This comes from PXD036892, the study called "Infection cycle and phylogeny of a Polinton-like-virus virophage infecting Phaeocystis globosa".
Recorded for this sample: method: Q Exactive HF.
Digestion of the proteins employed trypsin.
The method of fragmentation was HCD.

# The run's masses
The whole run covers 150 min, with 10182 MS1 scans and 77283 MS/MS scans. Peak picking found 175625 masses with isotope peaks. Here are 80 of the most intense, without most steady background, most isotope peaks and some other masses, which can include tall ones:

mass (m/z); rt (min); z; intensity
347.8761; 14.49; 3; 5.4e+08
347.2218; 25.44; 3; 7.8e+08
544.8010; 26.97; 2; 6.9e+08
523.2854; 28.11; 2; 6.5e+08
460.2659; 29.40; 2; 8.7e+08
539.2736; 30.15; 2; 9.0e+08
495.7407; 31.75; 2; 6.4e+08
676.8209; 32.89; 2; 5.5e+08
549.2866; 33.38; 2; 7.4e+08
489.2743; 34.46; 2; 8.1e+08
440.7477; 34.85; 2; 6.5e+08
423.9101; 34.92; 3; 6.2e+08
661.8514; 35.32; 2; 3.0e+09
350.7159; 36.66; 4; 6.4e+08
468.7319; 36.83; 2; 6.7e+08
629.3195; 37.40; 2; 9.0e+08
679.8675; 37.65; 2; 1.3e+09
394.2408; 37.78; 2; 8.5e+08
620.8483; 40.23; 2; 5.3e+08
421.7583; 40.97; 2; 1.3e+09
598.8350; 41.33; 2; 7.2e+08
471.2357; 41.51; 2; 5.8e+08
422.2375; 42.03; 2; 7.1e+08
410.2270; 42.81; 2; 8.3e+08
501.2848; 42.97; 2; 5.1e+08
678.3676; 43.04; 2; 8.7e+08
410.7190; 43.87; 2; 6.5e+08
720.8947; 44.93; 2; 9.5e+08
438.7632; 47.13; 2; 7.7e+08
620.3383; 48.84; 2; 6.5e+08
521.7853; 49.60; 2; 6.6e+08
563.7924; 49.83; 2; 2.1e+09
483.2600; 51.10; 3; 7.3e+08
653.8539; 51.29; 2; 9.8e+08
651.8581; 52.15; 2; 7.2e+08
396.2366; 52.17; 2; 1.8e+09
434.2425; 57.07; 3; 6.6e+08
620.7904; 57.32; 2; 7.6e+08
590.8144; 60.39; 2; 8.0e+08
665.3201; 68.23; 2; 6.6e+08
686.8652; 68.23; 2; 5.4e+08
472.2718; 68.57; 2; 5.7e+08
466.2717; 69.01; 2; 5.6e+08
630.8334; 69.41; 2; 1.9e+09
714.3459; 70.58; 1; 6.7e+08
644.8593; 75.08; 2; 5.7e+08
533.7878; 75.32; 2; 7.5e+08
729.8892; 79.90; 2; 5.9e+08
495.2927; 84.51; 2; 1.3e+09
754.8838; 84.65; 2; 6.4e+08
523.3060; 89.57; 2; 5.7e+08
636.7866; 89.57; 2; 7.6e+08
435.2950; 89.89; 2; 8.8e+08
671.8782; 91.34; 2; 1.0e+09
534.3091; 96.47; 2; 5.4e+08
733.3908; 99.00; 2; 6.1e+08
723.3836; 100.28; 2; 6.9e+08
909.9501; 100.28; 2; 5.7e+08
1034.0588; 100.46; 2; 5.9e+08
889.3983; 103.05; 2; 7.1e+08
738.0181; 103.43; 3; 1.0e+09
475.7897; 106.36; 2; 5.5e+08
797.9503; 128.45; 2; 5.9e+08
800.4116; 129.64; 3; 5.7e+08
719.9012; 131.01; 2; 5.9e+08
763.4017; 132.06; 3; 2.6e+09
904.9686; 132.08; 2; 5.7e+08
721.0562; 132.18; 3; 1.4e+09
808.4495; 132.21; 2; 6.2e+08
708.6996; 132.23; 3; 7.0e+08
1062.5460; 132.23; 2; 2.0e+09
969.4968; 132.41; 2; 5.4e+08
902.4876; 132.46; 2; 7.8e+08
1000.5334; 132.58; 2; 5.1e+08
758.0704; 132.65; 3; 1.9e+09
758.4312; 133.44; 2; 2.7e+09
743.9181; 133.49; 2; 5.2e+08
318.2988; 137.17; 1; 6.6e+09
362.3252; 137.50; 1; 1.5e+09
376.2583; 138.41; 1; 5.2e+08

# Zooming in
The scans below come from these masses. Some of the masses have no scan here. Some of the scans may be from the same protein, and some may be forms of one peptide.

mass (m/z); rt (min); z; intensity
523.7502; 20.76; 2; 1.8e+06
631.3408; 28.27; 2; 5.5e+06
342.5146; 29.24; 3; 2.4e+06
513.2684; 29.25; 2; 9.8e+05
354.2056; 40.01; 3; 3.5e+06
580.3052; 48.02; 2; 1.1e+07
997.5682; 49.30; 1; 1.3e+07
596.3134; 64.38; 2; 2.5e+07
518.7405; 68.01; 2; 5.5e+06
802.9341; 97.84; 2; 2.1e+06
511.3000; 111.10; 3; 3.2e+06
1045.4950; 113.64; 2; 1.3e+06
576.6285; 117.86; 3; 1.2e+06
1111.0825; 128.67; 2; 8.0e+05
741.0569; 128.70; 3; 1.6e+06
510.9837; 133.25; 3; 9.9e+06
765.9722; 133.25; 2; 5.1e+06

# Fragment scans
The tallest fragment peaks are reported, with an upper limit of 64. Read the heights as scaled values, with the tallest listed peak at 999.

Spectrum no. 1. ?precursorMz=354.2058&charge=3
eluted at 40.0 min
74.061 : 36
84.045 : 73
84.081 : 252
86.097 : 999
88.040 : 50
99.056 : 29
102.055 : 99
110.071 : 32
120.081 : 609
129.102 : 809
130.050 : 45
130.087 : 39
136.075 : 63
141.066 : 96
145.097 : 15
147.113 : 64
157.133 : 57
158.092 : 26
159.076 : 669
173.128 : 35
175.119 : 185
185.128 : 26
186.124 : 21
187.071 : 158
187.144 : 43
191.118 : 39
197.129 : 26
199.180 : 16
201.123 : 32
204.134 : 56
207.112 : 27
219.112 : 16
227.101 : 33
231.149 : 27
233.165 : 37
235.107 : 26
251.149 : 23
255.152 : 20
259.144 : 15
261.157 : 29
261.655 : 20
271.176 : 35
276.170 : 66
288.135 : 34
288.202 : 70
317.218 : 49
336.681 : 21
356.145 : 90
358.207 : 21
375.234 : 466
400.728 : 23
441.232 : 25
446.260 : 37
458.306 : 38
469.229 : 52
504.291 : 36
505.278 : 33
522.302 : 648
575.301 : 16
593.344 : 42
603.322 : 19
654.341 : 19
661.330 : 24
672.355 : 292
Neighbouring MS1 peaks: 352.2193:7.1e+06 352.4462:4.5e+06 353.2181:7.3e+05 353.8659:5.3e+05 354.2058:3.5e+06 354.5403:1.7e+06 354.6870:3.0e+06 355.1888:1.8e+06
ID: LFKPEEIGK (prob. 99%)
Explained peaks: 147.113 is y1 | 74.061 is y1++ | 204.134 is y2 | 317.218 is y3 | 446.260 is y4 | 575.301 is y5 | 672.355 is y6 | 336.681 is y6++ | 400.728 is y7++ | 261.157 is b2 | 129.102 is y1-H2O | 130.087 is y1-NH3 | 654.341 is y6-H2O | 186.124 is b3-H2O++ | 233.165 is a2 | 356.145 is internal PEE | 469.229 is internal PEEI | 84.045 is Imm-E-H2O | 84.081 is Imm-K-NH3 | 86.097 is Imm-L/I | 102.055 is Imm-E | 120.081 is Imm-F

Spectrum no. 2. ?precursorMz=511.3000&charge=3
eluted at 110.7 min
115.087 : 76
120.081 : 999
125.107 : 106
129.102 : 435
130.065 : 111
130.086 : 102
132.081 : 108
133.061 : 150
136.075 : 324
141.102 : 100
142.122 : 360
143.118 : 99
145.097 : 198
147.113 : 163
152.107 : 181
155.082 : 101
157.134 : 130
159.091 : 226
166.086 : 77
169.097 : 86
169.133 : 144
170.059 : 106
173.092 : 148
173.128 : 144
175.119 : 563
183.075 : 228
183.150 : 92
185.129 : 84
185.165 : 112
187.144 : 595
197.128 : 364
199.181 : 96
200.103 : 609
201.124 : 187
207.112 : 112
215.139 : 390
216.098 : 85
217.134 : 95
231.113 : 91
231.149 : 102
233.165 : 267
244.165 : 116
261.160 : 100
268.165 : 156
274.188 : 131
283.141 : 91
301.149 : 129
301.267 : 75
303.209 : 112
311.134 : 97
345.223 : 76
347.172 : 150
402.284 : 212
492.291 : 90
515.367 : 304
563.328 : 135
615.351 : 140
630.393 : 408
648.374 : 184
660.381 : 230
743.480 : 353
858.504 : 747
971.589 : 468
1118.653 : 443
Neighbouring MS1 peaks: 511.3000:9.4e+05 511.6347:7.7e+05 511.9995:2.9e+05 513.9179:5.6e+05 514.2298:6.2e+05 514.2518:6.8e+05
ID: LTAQFLDLDIVKR (prob. 99%)
Explained peaks: 175.119 is y1 | 402.284 is y3 | 515.367 is y4 | 630.393 is y5 | 743.480 is y6 | 858.504 is y7 | 971.589 is y8 | 1118.653 is y9 | 215.139 is b2 | 615.351 is y10-NH3++ | 197.128 is b2-H2O | 268.165 is b3-H2O | 187.144 is a2 | 145.097 is internal TA-CO | 155.082 is internal TA-H2O | 173.092 is internal TA | 200.103 is internal AQ | 233.165 is internal FL-CO | 261.160 is internal FL | 283.141 is internal TAQ-H2O | 301.149 is internal TAQ | 347.172 is internal AQF | 120.081 is Imm-F

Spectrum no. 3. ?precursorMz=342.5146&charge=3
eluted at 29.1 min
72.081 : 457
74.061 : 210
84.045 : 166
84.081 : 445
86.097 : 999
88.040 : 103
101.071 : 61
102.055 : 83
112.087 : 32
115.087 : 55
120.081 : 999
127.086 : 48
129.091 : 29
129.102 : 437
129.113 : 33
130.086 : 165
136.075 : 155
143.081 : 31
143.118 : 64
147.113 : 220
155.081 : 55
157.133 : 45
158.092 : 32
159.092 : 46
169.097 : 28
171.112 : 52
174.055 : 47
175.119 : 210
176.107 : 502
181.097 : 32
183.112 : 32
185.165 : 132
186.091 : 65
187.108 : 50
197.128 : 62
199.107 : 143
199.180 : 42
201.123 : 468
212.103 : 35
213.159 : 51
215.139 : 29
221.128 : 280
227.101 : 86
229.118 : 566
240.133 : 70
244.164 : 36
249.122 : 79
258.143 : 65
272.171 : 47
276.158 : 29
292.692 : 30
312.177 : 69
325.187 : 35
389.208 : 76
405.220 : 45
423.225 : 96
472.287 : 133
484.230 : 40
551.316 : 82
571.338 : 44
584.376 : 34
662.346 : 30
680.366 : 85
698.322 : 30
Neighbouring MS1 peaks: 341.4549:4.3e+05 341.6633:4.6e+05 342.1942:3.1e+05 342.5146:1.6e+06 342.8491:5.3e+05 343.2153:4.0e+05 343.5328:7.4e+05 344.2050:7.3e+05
ID: FTPEKFEK (prob. 99%)
Explained peaks: 147.113 is y1 | 74.061 is y1++ | 276.158 is y2 | 423.225 is y3 | 551.316 is y4 | 680.366 is y5 | 389.208 is y6++ | 249.122 is b2 | 129.102 is y1-H2O | 130.086 is y1-NH3 | 258.143 is y2-H2O | 405.220 is y3-H2O | 662.346 is y5-H2O | 221.128 is a2 | 84.045 is Imm-E-H2O | 84.081 is Imm-K-NH3 | 102.055 is Imm-E | 120.081 is Imm-F

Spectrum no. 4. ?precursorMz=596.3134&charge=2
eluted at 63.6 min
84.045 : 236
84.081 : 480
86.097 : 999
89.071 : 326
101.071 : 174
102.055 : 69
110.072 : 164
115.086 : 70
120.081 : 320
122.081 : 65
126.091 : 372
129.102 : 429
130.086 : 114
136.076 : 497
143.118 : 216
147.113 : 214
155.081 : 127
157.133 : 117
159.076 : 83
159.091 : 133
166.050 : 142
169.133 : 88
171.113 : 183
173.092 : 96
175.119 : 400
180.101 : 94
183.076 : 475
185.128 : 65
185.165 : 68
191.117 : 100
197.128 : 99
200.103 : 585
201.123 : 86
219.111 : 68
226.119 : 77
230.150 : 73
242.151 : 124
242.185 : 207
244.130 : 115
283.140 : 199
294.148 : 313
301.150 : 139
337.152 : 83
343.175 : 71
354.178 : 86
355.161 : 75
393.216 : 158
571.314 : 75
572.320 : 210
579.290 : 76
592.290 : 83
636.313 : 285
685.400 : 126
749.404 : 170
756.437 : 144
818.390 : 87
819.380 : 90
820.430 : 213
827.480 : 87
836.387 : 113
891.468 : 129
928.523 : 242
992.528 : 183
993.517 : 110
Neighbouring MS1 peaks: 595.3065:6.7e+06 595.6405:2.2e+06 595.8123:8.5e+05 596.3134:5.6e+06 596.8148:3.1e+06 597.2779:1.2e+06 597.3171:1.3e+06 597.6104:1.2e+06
ID: AQTAALGWVM(ox)K (prob. 99%)
Explained peaks: 147.113 is y1 | 294.148 is y2 | 393.216 is y3 | 579.290 is y4 | 636.313 is y5 | 749.404 is y6 | 820.430 is y7 | 891.468 is y8 | 992.528 is y9 | 200.103 is b2 | 301.150 is b3 | 129.102 is y1-H2O | 130.086 is y1-NH3 | 230.150 is y2-CH4SO | 572.320 is y5-CH4SO | 685.400 is y6-CH4SO | 756.437 is y7-CH4SO | 827.480 is y8-CH4SO | 928.523 is y9-CH4SO | 183.076 is b2-NH3 | 283.140 is b3-H2O | 354.178 is b4-H2O | 355.161 is b4-NH3 | 226.119 is internal TAA-H2O | 242.151 is internal ALG | 244.130 is internal TAA | 343.175 is internal GWV | 84.045 is Imm-Q-NH3 | 84.081 is Imm-K-NH3 | 86.097 is Imm-L/I | 101.071 is Imm-Q | 159.091 is Imm-W

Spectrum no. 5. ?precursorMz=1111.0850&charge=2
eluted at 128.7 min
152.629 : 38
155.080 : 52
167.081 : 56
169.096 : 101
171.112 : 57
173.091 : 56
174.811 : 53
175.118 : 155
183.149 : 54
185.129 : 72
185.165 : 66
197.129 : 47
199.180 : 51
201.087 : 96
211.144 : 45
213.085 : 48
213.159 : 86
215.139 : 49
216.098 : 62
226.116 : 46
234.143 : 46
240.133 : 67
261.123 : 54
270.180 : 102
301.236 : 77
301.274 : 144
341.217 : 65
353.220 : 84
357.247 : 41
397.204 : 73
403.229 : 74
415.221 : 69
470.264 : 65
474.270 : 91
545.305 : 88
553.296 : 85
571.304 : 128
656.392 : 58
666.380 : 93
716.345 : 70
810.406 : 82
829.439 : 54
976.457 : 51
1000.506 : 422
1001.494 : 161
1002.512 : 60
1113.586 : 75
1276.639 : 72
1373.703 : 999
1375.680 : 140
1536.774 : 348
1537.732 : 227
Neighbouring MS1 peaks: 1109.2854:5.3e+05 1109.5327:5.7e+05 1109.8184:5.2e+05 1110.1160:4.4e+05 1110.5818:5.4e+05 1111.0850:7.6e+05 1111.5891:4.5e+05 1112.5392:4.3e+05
ID: GVLAETLYPYLPSAEAAAGAGAK isolated at M+1 (prob. 99%)
Explained peaks: 403.229 is y5 | 474.270 is y6 | 545.305 is y7 | 1000.506 is y12 | 1113.586 is y13 | 1276.639 is y14 | 1373.703 is y15 | 1536.774 is y16 | 270.180 is b3 | 341.217 is b4 | 470.264 is b5 | 571.304 is b6 | 553.296 is b6-H2O | 666.380 is b7-H2O | 829.439 is b8-H2O | 173.091 is internal AE-CO | 183.149 is internal LP-CO | 185.129 is internal LA | 185.165 is internal VL-CO | 197.129 is internal TL-H2O | 201.087 is internal AE | 211.144 is internal LP | 213.159 is internal VL | 215.139 is internal TL | 261.123 is internal YP | 415.221 is internal LAET

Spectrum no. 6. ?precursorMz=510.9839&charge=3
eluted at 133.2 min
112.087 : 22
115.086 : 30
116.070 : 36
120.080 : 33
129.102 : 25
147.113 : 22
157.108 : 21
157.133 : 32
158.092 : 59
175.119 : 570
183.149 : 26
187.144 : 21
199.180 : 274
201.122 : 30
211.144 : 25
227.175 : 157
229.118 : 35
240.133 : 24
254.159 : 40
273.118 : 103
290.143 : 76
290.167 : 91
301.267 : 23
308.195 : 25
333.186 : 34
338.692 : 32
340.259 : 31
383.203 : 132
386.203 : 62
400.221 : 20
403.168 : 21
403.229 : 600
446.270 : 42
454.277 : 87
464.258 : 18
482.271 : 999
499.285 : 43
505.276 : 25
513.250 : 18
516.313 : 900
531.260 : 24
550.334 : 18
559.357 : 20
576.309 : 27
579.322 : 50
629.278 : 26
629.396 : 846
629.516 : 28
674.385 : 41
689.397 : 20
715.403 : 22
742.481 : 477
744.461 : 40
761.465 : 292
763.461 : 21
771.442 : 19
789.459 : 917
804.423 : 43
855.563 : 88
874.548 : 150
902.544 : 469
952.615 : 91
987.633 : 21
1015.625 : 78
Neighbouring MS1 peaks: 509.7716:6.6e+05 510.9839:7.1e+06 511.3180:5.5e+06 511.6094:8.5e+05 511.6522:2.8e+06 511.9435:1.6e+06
ID: RPEVPPLLLLLDR (prob. 99%)
Explained peaks: 175.119 is y1 | 290.143 is y2 | 403.229 is y3 | 516.313 is y4 | 629.396 is y5 | 742.481 is y6 | 855.563 is y7 | 952.615 is y8 | 254.159 is b2 | 383.203 is b3 | 482.271 is b4 | 579.322 is b5 | 290.167 is b5++ | 338.692 is b6++ | 789.459 is b7 | 902.544 is b8 | 1015.625 is b9 | 157.108 is y1-H2O | 158.092 is y1-NH3 | 273.118 is y2-NH3 | 386.203 is y3-NH3 | 499.285 is y4-NH3 | 464.258 is b4-H2O | 771.442 is b7-H2O | 454.277 is a4 | 761.465 is a7 | 874.548 is a8 | 987.633 is a9 | 183.149 is internal PL-CO | 199.180 is internal LL-CO | 201.122 is internal EV-CO | 211.144 is internal PL | 227.175 is internal LL | 229.118 is internal EV | 308.195 is internal PPL | 340.259 is internal LLL | 112.087 is Imm-R-NH3

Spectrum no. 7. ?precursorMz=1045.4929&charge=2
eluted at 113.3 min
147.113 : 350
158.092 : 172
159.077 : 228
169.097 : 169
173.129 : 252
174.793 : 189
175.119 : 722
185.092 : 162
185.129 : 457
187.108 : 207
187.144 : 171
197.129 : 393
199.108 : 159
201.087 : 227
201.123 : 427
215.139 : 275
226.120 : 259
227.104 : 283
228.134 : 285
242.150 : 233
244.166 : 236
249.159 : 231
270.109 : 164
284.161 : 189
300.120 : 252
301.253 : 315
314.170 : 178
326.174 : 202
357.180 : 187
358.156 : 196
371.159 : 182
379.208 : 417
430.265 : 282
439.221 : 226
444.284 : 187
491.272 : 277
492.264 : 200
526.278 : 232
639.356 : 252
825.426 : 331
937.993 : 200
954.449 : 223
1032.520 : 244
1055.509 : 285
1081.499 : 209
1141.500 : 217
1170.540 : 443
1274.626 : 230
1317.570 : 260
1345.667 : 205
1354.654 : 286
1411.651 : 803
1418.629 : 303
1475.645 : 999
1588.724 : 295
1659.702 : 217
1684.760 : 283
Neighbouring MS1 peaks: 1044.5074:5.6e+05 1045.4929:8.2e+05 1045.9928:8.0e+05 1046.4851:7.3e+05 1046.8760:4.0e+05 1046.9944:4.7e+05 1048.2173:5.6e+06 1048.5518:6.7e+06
ID: LAESTLGTM(ox)DTEGELFGFR (prob. 99%)
Explained peaks: 175.119 is y1 | 379.208 is y3 | 526.278 is y4 | 639.356 is y5 | 825.426 is y7 | 1055.509 is y9 | 1170.540 is y10 | 1317.570 is y11 | 1418.629 is y12 | 1475.645 is y13 | 1588.724 is y14 | 185.129 is b2 | 314.170 is b3 | 158.092 is y1-NH3 | 1411.651 is y13-CH4SO

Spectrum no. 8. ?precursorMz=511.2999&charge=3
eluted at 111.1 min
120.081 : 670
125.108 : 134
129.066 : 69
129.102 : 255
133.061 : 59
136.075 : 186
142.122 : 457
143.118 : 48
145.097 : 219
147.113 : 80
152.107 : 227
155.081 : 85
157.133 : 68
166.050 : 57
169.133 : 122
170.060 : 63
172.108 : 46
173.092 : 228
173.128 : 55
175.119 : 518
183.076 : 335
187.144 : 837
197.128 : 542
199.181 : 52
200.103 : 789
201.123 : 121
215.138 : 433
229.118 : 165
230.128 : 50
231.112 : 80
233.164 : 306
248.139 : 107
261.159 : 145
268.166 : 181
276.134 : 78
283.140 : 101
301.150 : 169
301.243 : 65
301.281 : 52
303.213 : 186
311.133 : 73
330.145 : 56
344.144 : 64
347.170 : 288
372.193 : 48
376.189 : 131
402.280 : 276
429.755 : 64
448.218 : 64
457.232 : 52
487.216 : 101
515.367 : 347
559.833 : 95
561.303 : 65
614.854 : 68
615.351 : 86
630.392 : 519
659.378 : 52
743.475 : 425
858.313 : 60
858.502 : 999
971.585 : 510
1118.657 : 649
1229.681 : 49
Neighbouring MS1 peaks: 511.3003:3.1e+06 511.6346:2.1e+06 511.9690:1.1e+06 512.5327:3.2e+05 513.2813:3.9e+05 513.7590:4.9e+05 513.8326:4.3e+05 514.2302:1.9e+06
Same precursor as scan 2 and at about the same time. Recurring here: that scan's y1, y3, y4, y5, y6, y7, y8 and y9.
ID: LTAQFLDLDIVKR (prob. 99%)
Explained peaks: 175.119 is y1 | 303.213 is y2 | 402.280 is y3 | 515.367 is y4 | 630.392 is y5 | 743.475 is y6 | 858.502 is y7 | 429.755 is y7++ | 971.585 is y8 | 1118.657 is y9 | 559.833 is y9++ | 659.378 is y11++ | 215.138 is b2 | 561.303 is b5 | 1229.681 is b11 | 614.854 is y10-H2O++ | 615.351 is y10-NH3++ | 197.128 is b2-H2O | 268.166 is b3-H2O | 187.144 is a2 | 145.097 is internal TA-CO | 155.081 is internal TA-H2O | 172.108 is internal AQ-CO | 173.092 is internal TA | 200.103 is internal AQ | 201.123 is internal LD-CO | 229.118 is internal LD | 233.164 is internal FL-CO | 248.139 is internal QF-CO | 261.159 is internal FL | 276.134 is internal QF | 283.140 is internal TAQ-H2O | 301.150 is internal TAQ | 344.144 is internal DLD | 347.170 is internal AQF | 376.189 is internal FLD | 448.218 is internal TAQF | 457.232 is internal LDLD | 120.081 is Imm-F

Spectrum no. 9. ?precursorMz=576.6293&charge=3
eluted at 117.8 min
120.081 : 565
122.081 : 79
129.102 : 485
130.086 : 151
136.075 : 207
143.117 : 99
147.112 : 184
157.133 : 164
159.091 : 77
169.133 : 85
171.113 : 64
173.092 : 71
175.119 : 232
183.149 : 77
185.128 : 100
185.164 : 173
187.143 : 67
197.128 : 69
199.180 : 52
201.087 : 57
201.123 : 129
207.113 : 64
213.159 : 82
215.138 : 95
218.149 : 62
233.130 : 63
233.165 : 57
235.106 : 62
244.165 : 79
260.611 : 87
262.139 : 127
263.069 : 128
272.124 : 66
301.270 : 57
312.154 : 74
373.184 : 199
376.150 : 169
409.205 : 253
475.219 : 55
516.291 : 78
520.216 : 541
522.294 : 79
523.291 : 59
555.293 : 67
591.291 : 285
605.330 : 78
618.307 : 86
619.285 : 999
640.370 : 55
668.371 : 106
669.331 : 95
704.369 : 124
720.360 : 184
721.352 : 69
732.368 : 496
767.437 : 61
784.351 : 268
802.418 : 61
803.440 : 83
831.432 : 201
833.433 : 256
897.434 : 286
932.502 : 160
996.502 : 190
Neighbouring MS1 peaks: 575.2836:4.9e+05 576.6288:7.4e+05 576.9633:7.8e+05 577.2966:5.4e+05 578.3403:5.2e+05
ID: RTDM(ox)VLVIDM(ox)IFDK (prob. 99%)
Explained peaks: 147.112 is y1 | 262.139 is y2 | 409.205 is y3 | 522.294 is y4 | 669.331 is y5 | 784.351 is y6 | 897.434 is y7 | 996.502 is y8 | 555.293 is y9++ | 373.184 is b3 | 520.216 is b4 | 260.611 is b4++ | 619.285 is b5 | 732.368 is b6 | 831.432 is b7 | 129.102 is y1-H2O | 130.086 is y1-NH3 | 605.330 is y5-CH4SO | 833.433 is y7-CH4SO | 932.502 is y8-CH4SO | 668.371 is b6-CH4SO | 767.437 is b7-CH4SO | 591.291 is a5 | 704.369 is a6 | 803.440 is a7 | 185.164 is internal VL-CO | 213.159 is internal VL | 263.069 is internal DM(ox) | 376.150 is internal IDM(ox) | 475.219 is internal DM(ox)VL | 120.081 is Imm-F

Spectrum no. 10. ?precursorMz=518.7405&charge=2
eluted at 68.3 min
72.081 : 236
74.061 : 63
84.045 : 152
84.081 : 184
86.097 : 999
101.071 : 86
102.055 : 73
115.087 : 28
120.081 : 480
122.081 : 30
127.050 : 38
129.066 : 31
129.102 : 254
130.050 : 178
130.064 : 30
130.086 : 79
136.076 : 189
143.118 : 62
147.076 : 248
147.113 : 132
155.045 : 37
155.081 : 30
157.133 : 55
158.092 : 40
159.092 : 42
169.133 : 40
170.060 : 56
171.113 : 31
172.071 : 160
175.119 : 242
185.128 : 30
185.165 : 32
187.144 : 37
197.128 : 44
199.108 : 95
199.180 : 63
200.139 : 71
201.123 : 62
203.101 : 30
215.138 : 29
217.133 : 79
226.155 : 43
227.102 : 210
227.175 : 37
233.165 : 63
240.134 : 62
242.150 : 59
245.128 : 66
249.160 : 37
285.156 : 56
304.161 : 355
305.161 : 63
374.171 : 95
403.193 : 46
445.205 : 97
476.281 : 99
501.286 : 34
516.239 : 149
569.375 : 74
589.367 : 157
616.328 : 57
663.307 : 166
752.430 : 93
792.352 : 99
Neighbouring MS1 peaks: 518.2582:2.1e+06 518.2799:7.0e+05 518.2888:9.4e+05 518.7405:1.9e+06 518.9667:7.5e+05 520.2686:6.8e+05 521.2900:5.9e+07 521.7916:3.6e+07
ID: FPEFPDER (prob. 99%)
Explained peaks: 175.119 is y1 | 304.161 is y2 | 516.239 is y4 | 663.307 is y5 | 792.352 is y6 | 445.205 is y7++ | 245.128 is b2 | 374.171 is b3 | 158.092 is y1-NH3 | 217.133 is a2 | 84.045 is Imm-E-H2O | 102.055 is Imm-E | 120.081 is Imm-F
Apparently also in the isolation window: GNLYLSTLR (2+, m/z 518.79): 172.071 is b2 | 285.156 is b3 | 476.281 is y4 | 589.367 is y5 | 752.430 is y6

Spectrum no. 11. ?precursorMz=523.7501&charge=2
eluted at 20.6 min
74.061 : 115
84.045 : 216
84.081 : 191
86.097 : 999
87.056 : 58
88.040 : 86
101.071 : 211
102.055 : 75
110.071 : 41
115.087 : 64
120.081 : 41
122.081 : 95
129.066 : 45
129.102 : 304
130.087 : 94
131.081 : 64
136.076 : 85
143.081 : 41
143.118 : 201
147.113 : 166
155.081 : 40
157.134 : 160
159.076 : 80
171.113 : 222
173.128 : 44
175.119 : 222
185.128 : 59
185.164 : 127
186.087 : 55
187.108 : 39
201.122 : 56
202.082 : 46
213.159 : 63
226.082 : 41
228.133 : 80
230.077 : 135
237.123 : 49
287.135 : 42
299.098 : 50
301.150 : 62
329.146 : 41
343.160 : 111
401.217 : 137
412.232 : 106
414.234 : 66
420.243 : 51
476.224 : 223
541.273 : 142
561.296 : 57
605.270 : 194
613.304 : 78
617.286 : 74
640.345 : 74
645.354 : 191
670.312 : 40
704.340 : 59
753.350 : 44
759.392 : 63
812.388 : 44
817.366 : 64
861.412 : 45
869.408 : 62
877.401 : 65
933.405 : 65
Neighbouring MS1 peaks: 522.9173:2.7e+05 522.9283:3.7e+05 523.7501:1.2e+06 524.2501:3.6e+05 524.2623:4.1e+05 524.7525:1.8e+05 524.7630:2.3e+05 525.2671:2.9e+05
ID: LGGDVEGPM(ox)R (prob. 99%)
Explained peaks: 175.119 is y1 | 476.224 is y4 | 605.270 is y5 | 704.340 is y6 | 933.405 is y9 | 171.113 is b2 | 228.133 is b3 | 343.160 is b4 | 412.232 is y4-CH4SO | 541.273 is y5-CH4SO | 812.388 is y8-CH4SO | 869.408 is y9-CH4SO | 143.118 is a2 | 230.077 is internal GGD | 329.146 is internal GGDV | 84.045 is Imm-E-H2O | 86.097 is Imm-L/I | 88.040 is Imm-D | 102.055 is Imm-E

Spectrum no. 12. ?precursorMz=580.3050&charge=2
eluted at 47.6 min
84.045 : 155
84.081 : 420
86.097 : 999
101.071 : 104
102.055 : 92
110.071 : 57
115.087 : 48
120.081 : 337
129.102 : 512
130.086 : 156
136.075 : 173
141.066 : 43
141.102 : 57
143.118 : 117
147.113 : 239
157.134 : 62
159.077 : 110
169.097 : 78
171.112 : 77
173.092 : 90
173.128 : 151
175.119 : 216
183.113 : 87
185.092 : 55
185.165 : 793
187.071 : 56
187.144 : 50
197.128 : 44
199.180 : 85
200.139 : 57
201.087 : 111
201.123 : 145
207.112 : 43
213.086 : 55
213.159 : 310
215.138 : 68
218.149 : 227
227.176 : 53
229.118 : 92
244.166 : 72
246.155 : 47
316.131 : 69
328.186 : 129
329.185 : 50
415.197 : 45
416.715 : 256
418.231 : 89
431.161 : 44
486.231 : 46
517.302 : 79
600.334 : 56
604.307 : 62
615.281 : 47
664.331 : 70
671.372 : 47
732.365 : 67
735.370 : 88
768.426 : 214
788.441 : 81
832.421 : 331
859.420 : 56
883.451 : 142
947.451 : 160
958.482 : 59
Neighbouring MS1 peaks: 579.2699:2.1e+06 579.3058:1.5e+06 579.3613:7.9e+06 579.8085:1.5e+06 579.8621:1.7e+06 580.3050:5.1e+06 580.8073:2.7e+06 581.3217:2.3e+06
ID: VLDPAM(ox)VAEAK (prob. 99%)
Explained peaks: 147.113 is y1 | 218.149 is y2 | 418.231 is y4 | 517.302 is y5 | 664.331 is y6 | 735.370 is y7 | 832.421 is y8 | 416.715 is y8++ | 947.451 is y9 | 213.159 is b2 | 328.186 is b3 | 129.102 is y1-H2O | 130.086 is y1-NH3 | 200.139 is y2-H2O | 201.123 is y2-NH3 | 329.185 is y3-H2O | 600.334 is y6-CH4SO | 671.372 is y7-CH4SO | 768.426 is y8-CH4SO | 883.451 is y9-CH4SO | 185.165 is a2 | 141.102 is internal PA-CO | 143.118 is internal VA-CO | 169.097 is internal PA | 171.112 is internal VA | 173.092 is internal AE-CO | 185.092 is internal DP-CO | 201.087 is internal AE | 213.086 is internal DP | 229.118 is internal LD | 316.131 is internal PAM(ox) | 415.197 is internal PAM(ox)V | 431.161 is internal DPAM(ox) | 615.281 is internal PAM(ox)VAE | 84.045 is Imm-E-H2O | 84.081 is Imm-K-NH3 | 86.097 is Imm-L/I | 102.055 is Imm-E

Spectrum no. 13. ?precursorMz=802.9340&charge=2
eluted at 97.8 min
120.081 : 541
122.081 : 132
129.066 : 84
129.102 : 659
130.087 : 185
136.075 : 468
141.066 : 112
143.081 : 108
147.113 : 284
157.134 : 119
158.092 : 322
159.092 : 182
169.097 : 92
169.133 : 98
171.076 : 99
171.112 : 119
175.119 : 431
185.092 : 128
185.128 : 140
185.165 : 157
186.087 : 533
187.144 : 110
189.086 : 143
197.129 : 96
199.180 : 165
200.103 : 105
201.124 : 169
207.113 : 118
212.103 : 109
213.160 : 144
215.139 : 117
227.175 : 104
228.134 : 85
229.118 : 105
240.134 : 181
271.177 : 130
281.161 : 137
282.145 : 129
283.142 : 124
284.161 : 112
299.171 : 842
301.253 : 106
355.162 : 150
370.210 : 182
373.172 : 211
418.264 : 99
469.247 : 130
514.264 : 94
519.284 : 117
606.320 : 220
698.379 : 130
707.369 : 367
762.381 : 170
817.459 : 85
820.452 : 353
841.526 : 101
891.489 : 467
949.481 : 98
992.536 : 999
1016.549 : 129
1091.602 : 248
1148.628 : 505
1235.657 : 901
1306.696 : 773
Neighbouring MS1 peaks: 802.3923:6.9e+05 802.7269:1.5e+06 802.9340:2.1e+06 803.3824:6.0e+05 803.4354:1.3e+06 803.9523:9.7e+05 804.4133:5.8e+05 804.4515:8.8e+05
ID: NALASGVTALTSGVTSR (prob. 99%)
Explained peaks: 175.119 is y1 | 519.284 is y5 | 606.320 is y6 | 707.369 is y7 | 820.452 is y8 | 891.489 is y9 | 992.536 is y10 | 1091.602 is y11 | 1148.628 is y12 | 1235.657 is y13 | 1306.696 is y14 | 186.087 is b2 | 299.171 is b3 | 370.210 is b4 | 514.264 is b6 | 281.161 is b3-H2O | 282.145 is b3-NH3 | 158.092 is a2 | 271.177 is a3 | 157.134 is internal AL-CO | 171.076 is internal TS-H2O | 185.128 is internal AL | 187.144 is internal LT-CO | 189.086 is internal TS | 197.129 is internal LT-H2O | 201.124 is internal VT | 215.139 is internal LT

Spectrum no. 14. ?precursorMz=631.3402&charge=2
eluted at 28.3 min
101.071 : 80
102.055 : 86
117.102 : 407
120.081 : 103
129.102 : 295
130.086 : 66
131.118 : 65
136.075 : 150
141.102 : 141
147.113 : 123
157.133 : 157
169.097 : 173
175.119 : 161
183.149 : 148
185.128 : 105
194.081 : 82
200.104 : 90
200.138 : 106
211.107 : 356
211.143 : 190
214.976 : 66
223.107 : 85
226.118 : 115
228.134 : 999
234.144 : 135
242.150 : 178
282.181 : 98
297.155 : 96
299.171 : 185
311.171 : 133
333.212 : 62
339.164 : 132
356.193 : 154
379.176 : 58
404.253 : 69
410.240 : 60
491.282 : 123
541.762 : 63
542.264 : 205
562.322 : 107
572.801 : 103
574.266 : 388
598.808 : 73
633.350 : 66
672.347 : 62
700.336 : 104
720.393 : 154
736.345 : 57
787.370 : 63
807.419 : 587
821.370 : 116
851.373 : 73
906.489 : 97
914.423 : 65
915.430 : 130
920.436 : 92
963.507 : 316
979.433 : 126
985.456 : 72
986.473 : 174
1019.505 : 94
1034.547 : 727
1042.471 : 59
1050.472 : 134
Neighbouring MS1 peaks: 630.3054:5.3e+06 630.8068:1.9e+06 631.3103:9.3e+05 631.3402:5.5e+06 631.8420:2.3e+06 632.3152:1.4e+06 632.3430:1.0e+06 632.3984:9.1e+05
ID: VQAGVSSAASAVSK (prob. 99%)
Explained peaks: 147.113 is y1 | 234.144 is y2 | 333.212 is y3 | 404.253 is y4 | 491.282 is y5 | 562.322 is y6 | 633.350 is y7 | 720.393 is y8 | 807.419 is y9 | 906.489 is y10 | 963.507 is y11 | 1034.547 is y12 | 228.134 is b2 | 299.171 is b3 | 356.193 is b4 | 129.102 is y1-H2O | 130.086 is y1-NH3 | 572.801 is y13-H2O++ | 211.107 is b2-NH3 | 339.164 is b4-NH3 | 200.138 is a2 | 200.104 is internal QA | 101.071 is Imm-Q

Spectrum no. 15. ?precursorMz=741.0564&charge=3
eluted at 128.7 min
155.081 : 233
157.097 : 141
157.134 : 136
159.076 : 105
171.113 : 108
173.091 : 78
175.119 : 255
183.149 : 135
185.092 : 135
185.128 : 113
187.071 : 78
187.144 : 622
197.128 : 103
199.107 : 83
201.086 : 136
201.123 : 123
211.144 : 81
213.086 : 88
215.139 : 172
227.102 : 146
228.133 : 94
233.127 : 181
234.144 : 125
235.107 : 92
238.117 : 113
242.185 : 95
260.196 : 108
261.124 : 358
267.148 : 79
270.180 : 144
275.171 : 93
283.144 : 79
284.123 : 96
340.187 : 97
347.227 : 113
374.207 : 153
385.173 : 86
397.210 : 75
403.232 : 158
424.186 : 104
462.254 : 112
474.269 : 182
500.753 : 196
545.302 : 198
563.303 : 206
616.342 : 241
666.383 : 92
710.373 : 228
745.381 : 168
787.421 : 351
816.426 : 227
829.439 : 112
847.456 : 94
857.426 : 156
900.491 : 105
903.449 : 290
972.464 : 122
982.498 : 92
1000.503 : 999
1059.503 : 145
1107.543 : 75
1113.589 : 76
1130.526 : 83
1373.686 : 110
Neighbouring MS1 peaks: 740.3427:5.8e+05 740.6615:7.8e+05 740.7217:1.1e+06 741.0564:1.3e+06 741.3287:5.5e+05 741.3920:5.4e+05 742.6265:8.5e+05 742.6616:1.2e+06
ID: GVLAETLYPYLPSAEAAAGAGAK isolated at M+1 (prob. 99%)
Explained peaks: 275.171 is y3 | 403.232 is y5 | 474.269 is y6 | 545.302 is y7 | 616.342 is y8 | 745.381 is y9 | 816.426 is y10 | 903.449 is y11 | 1000.503 is y12 | 500.753 is y12++ | 1113.589 is y13 | 1373.686 is y15 | 157.097 is b2 | 270.180 is b3 | 847.456 is b8 | 201.123 is y2-NH3 | 982.498 is y12-H2O | 666.383 is b7-H2O | 829.439 is b8-H2O | 242.185 is a3 | 374.207 is internal LYP | 385.173 is internal PSAE | 424.186 is internal YPY

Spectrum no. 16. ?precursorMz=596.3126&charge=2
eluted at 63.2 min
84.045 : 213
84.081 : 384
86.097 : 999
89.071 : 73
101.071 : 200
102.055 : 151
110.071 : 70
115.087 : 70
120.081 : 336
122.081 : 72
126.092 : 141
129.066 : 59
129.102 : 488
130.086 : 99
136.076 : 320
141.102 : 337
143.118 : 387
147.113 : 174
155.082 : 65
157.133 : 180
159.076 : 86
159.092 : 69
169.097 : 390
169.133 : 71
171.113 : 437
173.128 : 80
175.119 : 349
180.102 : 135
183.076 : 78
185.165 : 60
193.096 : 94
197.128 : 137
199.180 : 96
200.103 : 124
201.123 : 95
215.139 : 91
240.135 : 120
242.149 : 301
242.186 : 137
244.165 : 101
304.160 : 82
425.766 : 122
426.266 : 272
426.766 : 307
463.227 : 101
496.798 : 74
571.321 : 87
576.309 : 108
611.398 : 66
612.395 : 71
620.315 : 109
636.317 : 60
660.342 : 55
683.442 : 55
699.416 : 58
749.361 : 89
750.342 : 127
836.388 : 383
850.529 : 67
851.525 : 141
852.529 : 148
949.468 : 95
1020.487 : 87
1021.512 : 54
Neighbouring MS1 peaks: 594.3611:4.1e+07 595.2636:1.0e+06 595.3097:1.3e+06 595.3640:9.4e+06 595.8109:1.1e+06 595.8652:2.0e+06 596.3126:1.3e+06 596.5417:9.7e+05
The same precursor as scan 4 and at about the same time. The peaks in common include that scan's b2, y1 and y5.
ID: AQTAALGWVM(ox)K (prob. 60%) / none of these (prob. 40%)
Explained peaks: 147.113 is y1 | 636.317 is y5 | 200.103 is b2 | 129.102 is y1-H2O | 130.086 is y1-NH3 | 183.076 is b2-NH3 | 84.045 is Imm-Q-NH3 | 84.081 is Imm-K-NH3 | 86.097 is Imm-L/I | 101.071 is Imm-Q | 159.092 is Imm-W

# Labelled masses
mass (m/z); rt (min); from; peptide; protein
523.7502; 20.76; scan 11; LGGDVEGPM(ox)R; KOW domain-containing protein (A0A7S0F4A6)
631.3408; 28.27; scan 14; VQAGVSSAASAVSK; Vacuolar protein sorting-associated protein 45 (A0A7S0NCH0)
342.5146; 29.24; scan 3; FTPEKFEK; MIF4G domain-containing protein (A0A7S0HFH4)
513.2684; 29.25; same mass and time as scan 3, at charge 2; FTPEKFEK; MIF4G domain-containing protein (A0A7S0HFH4)
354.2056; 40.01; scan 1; LFKPEEIGK; KOW domain-containing protein (A0A7S0F4A6)
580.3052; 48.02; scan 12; VLDPAM(ox)VAEAK; MIF4G domain-containing protein (A0A7S0HFH4)
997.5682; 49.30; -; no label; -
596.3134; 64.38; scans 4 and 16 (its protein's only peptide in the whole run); AQTAALGWVM(ox)K; Aspartate/glutamate/uridylate kinase domain-containing protein (A0A7S0HMC3) (rests on one peptide)
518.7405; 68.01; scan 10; FPEFPDER; MIF4G domain-containing protein (A0A7S0HFH4)
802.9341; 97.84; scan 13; NALASGVTALTSGVTSR; Vacuolar protein sorting-associated protein 45 (A0A7S0NCH0)
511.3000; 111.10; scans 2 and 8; LTAQFLDLDIVKR; MIF4G domain-containing protein (A0A7S0HFH4)
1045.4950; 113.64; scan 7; LAESTLGTM(ox)DTEGELFGFR; Vacuolar protein sorting-associated protein 45 (A0A7S0NCH0)
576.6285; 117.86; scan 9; RTDM(ox)VLVIDM(ox)IFDK; MIF4G domain-containing protein (A0A7S0HFH4)
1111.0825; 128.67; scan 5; GVLAETLYPYLPSAEAAAGAGAK isolated at M+1; Vacuolar protein sorting-associated protein 45 (A0A7S0NCH0)
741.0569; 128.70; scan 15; GVLAETLYPYLPSAEAAAGAGAK isolated at M+1; Vacuolar protein sorting-associated protein 45 (A0A7S0NCH0)
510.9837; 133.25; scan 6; RPEVPPLLLLLDR; Vacuolar protein sorting-associated protein 45 (A0A7S0NCH0)
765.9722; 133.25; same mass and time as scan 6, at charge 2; RPEVPPLLLLLDR; Vacuolar protein sorting-associated protein 45 (A0A7S0NCH0)

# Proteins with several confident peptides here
- Scans 1 and 11: 2 peptides of KOW domain-containing protein (PANT1444_LOCUS16174, A0A7S0F4A6, Phaeocystis antarctica). These scans cover residues 374-392 of its 768 residues.
- Scans 2, 3, 8, 9, 10 and 12: 5 peptides of MIF4G domain-containing protein (PANT1444_LOCUS5558, A0A7S0HFH4, Phaeocystis antarctica). These scans cover residues 97-130, 152-159 and 319-329 of its 359 residues.
- Scans 5, 6, 7, 13, 14 and 15: 5 peptides of Vacuolar protein sorting-associated protein 45 (PANT1444_LOCUS18183, A0A7S0NCH0, Phaeocystis antarctica). These scans cover residues 195-226, 489-511 and 603-633 of its 635 residues.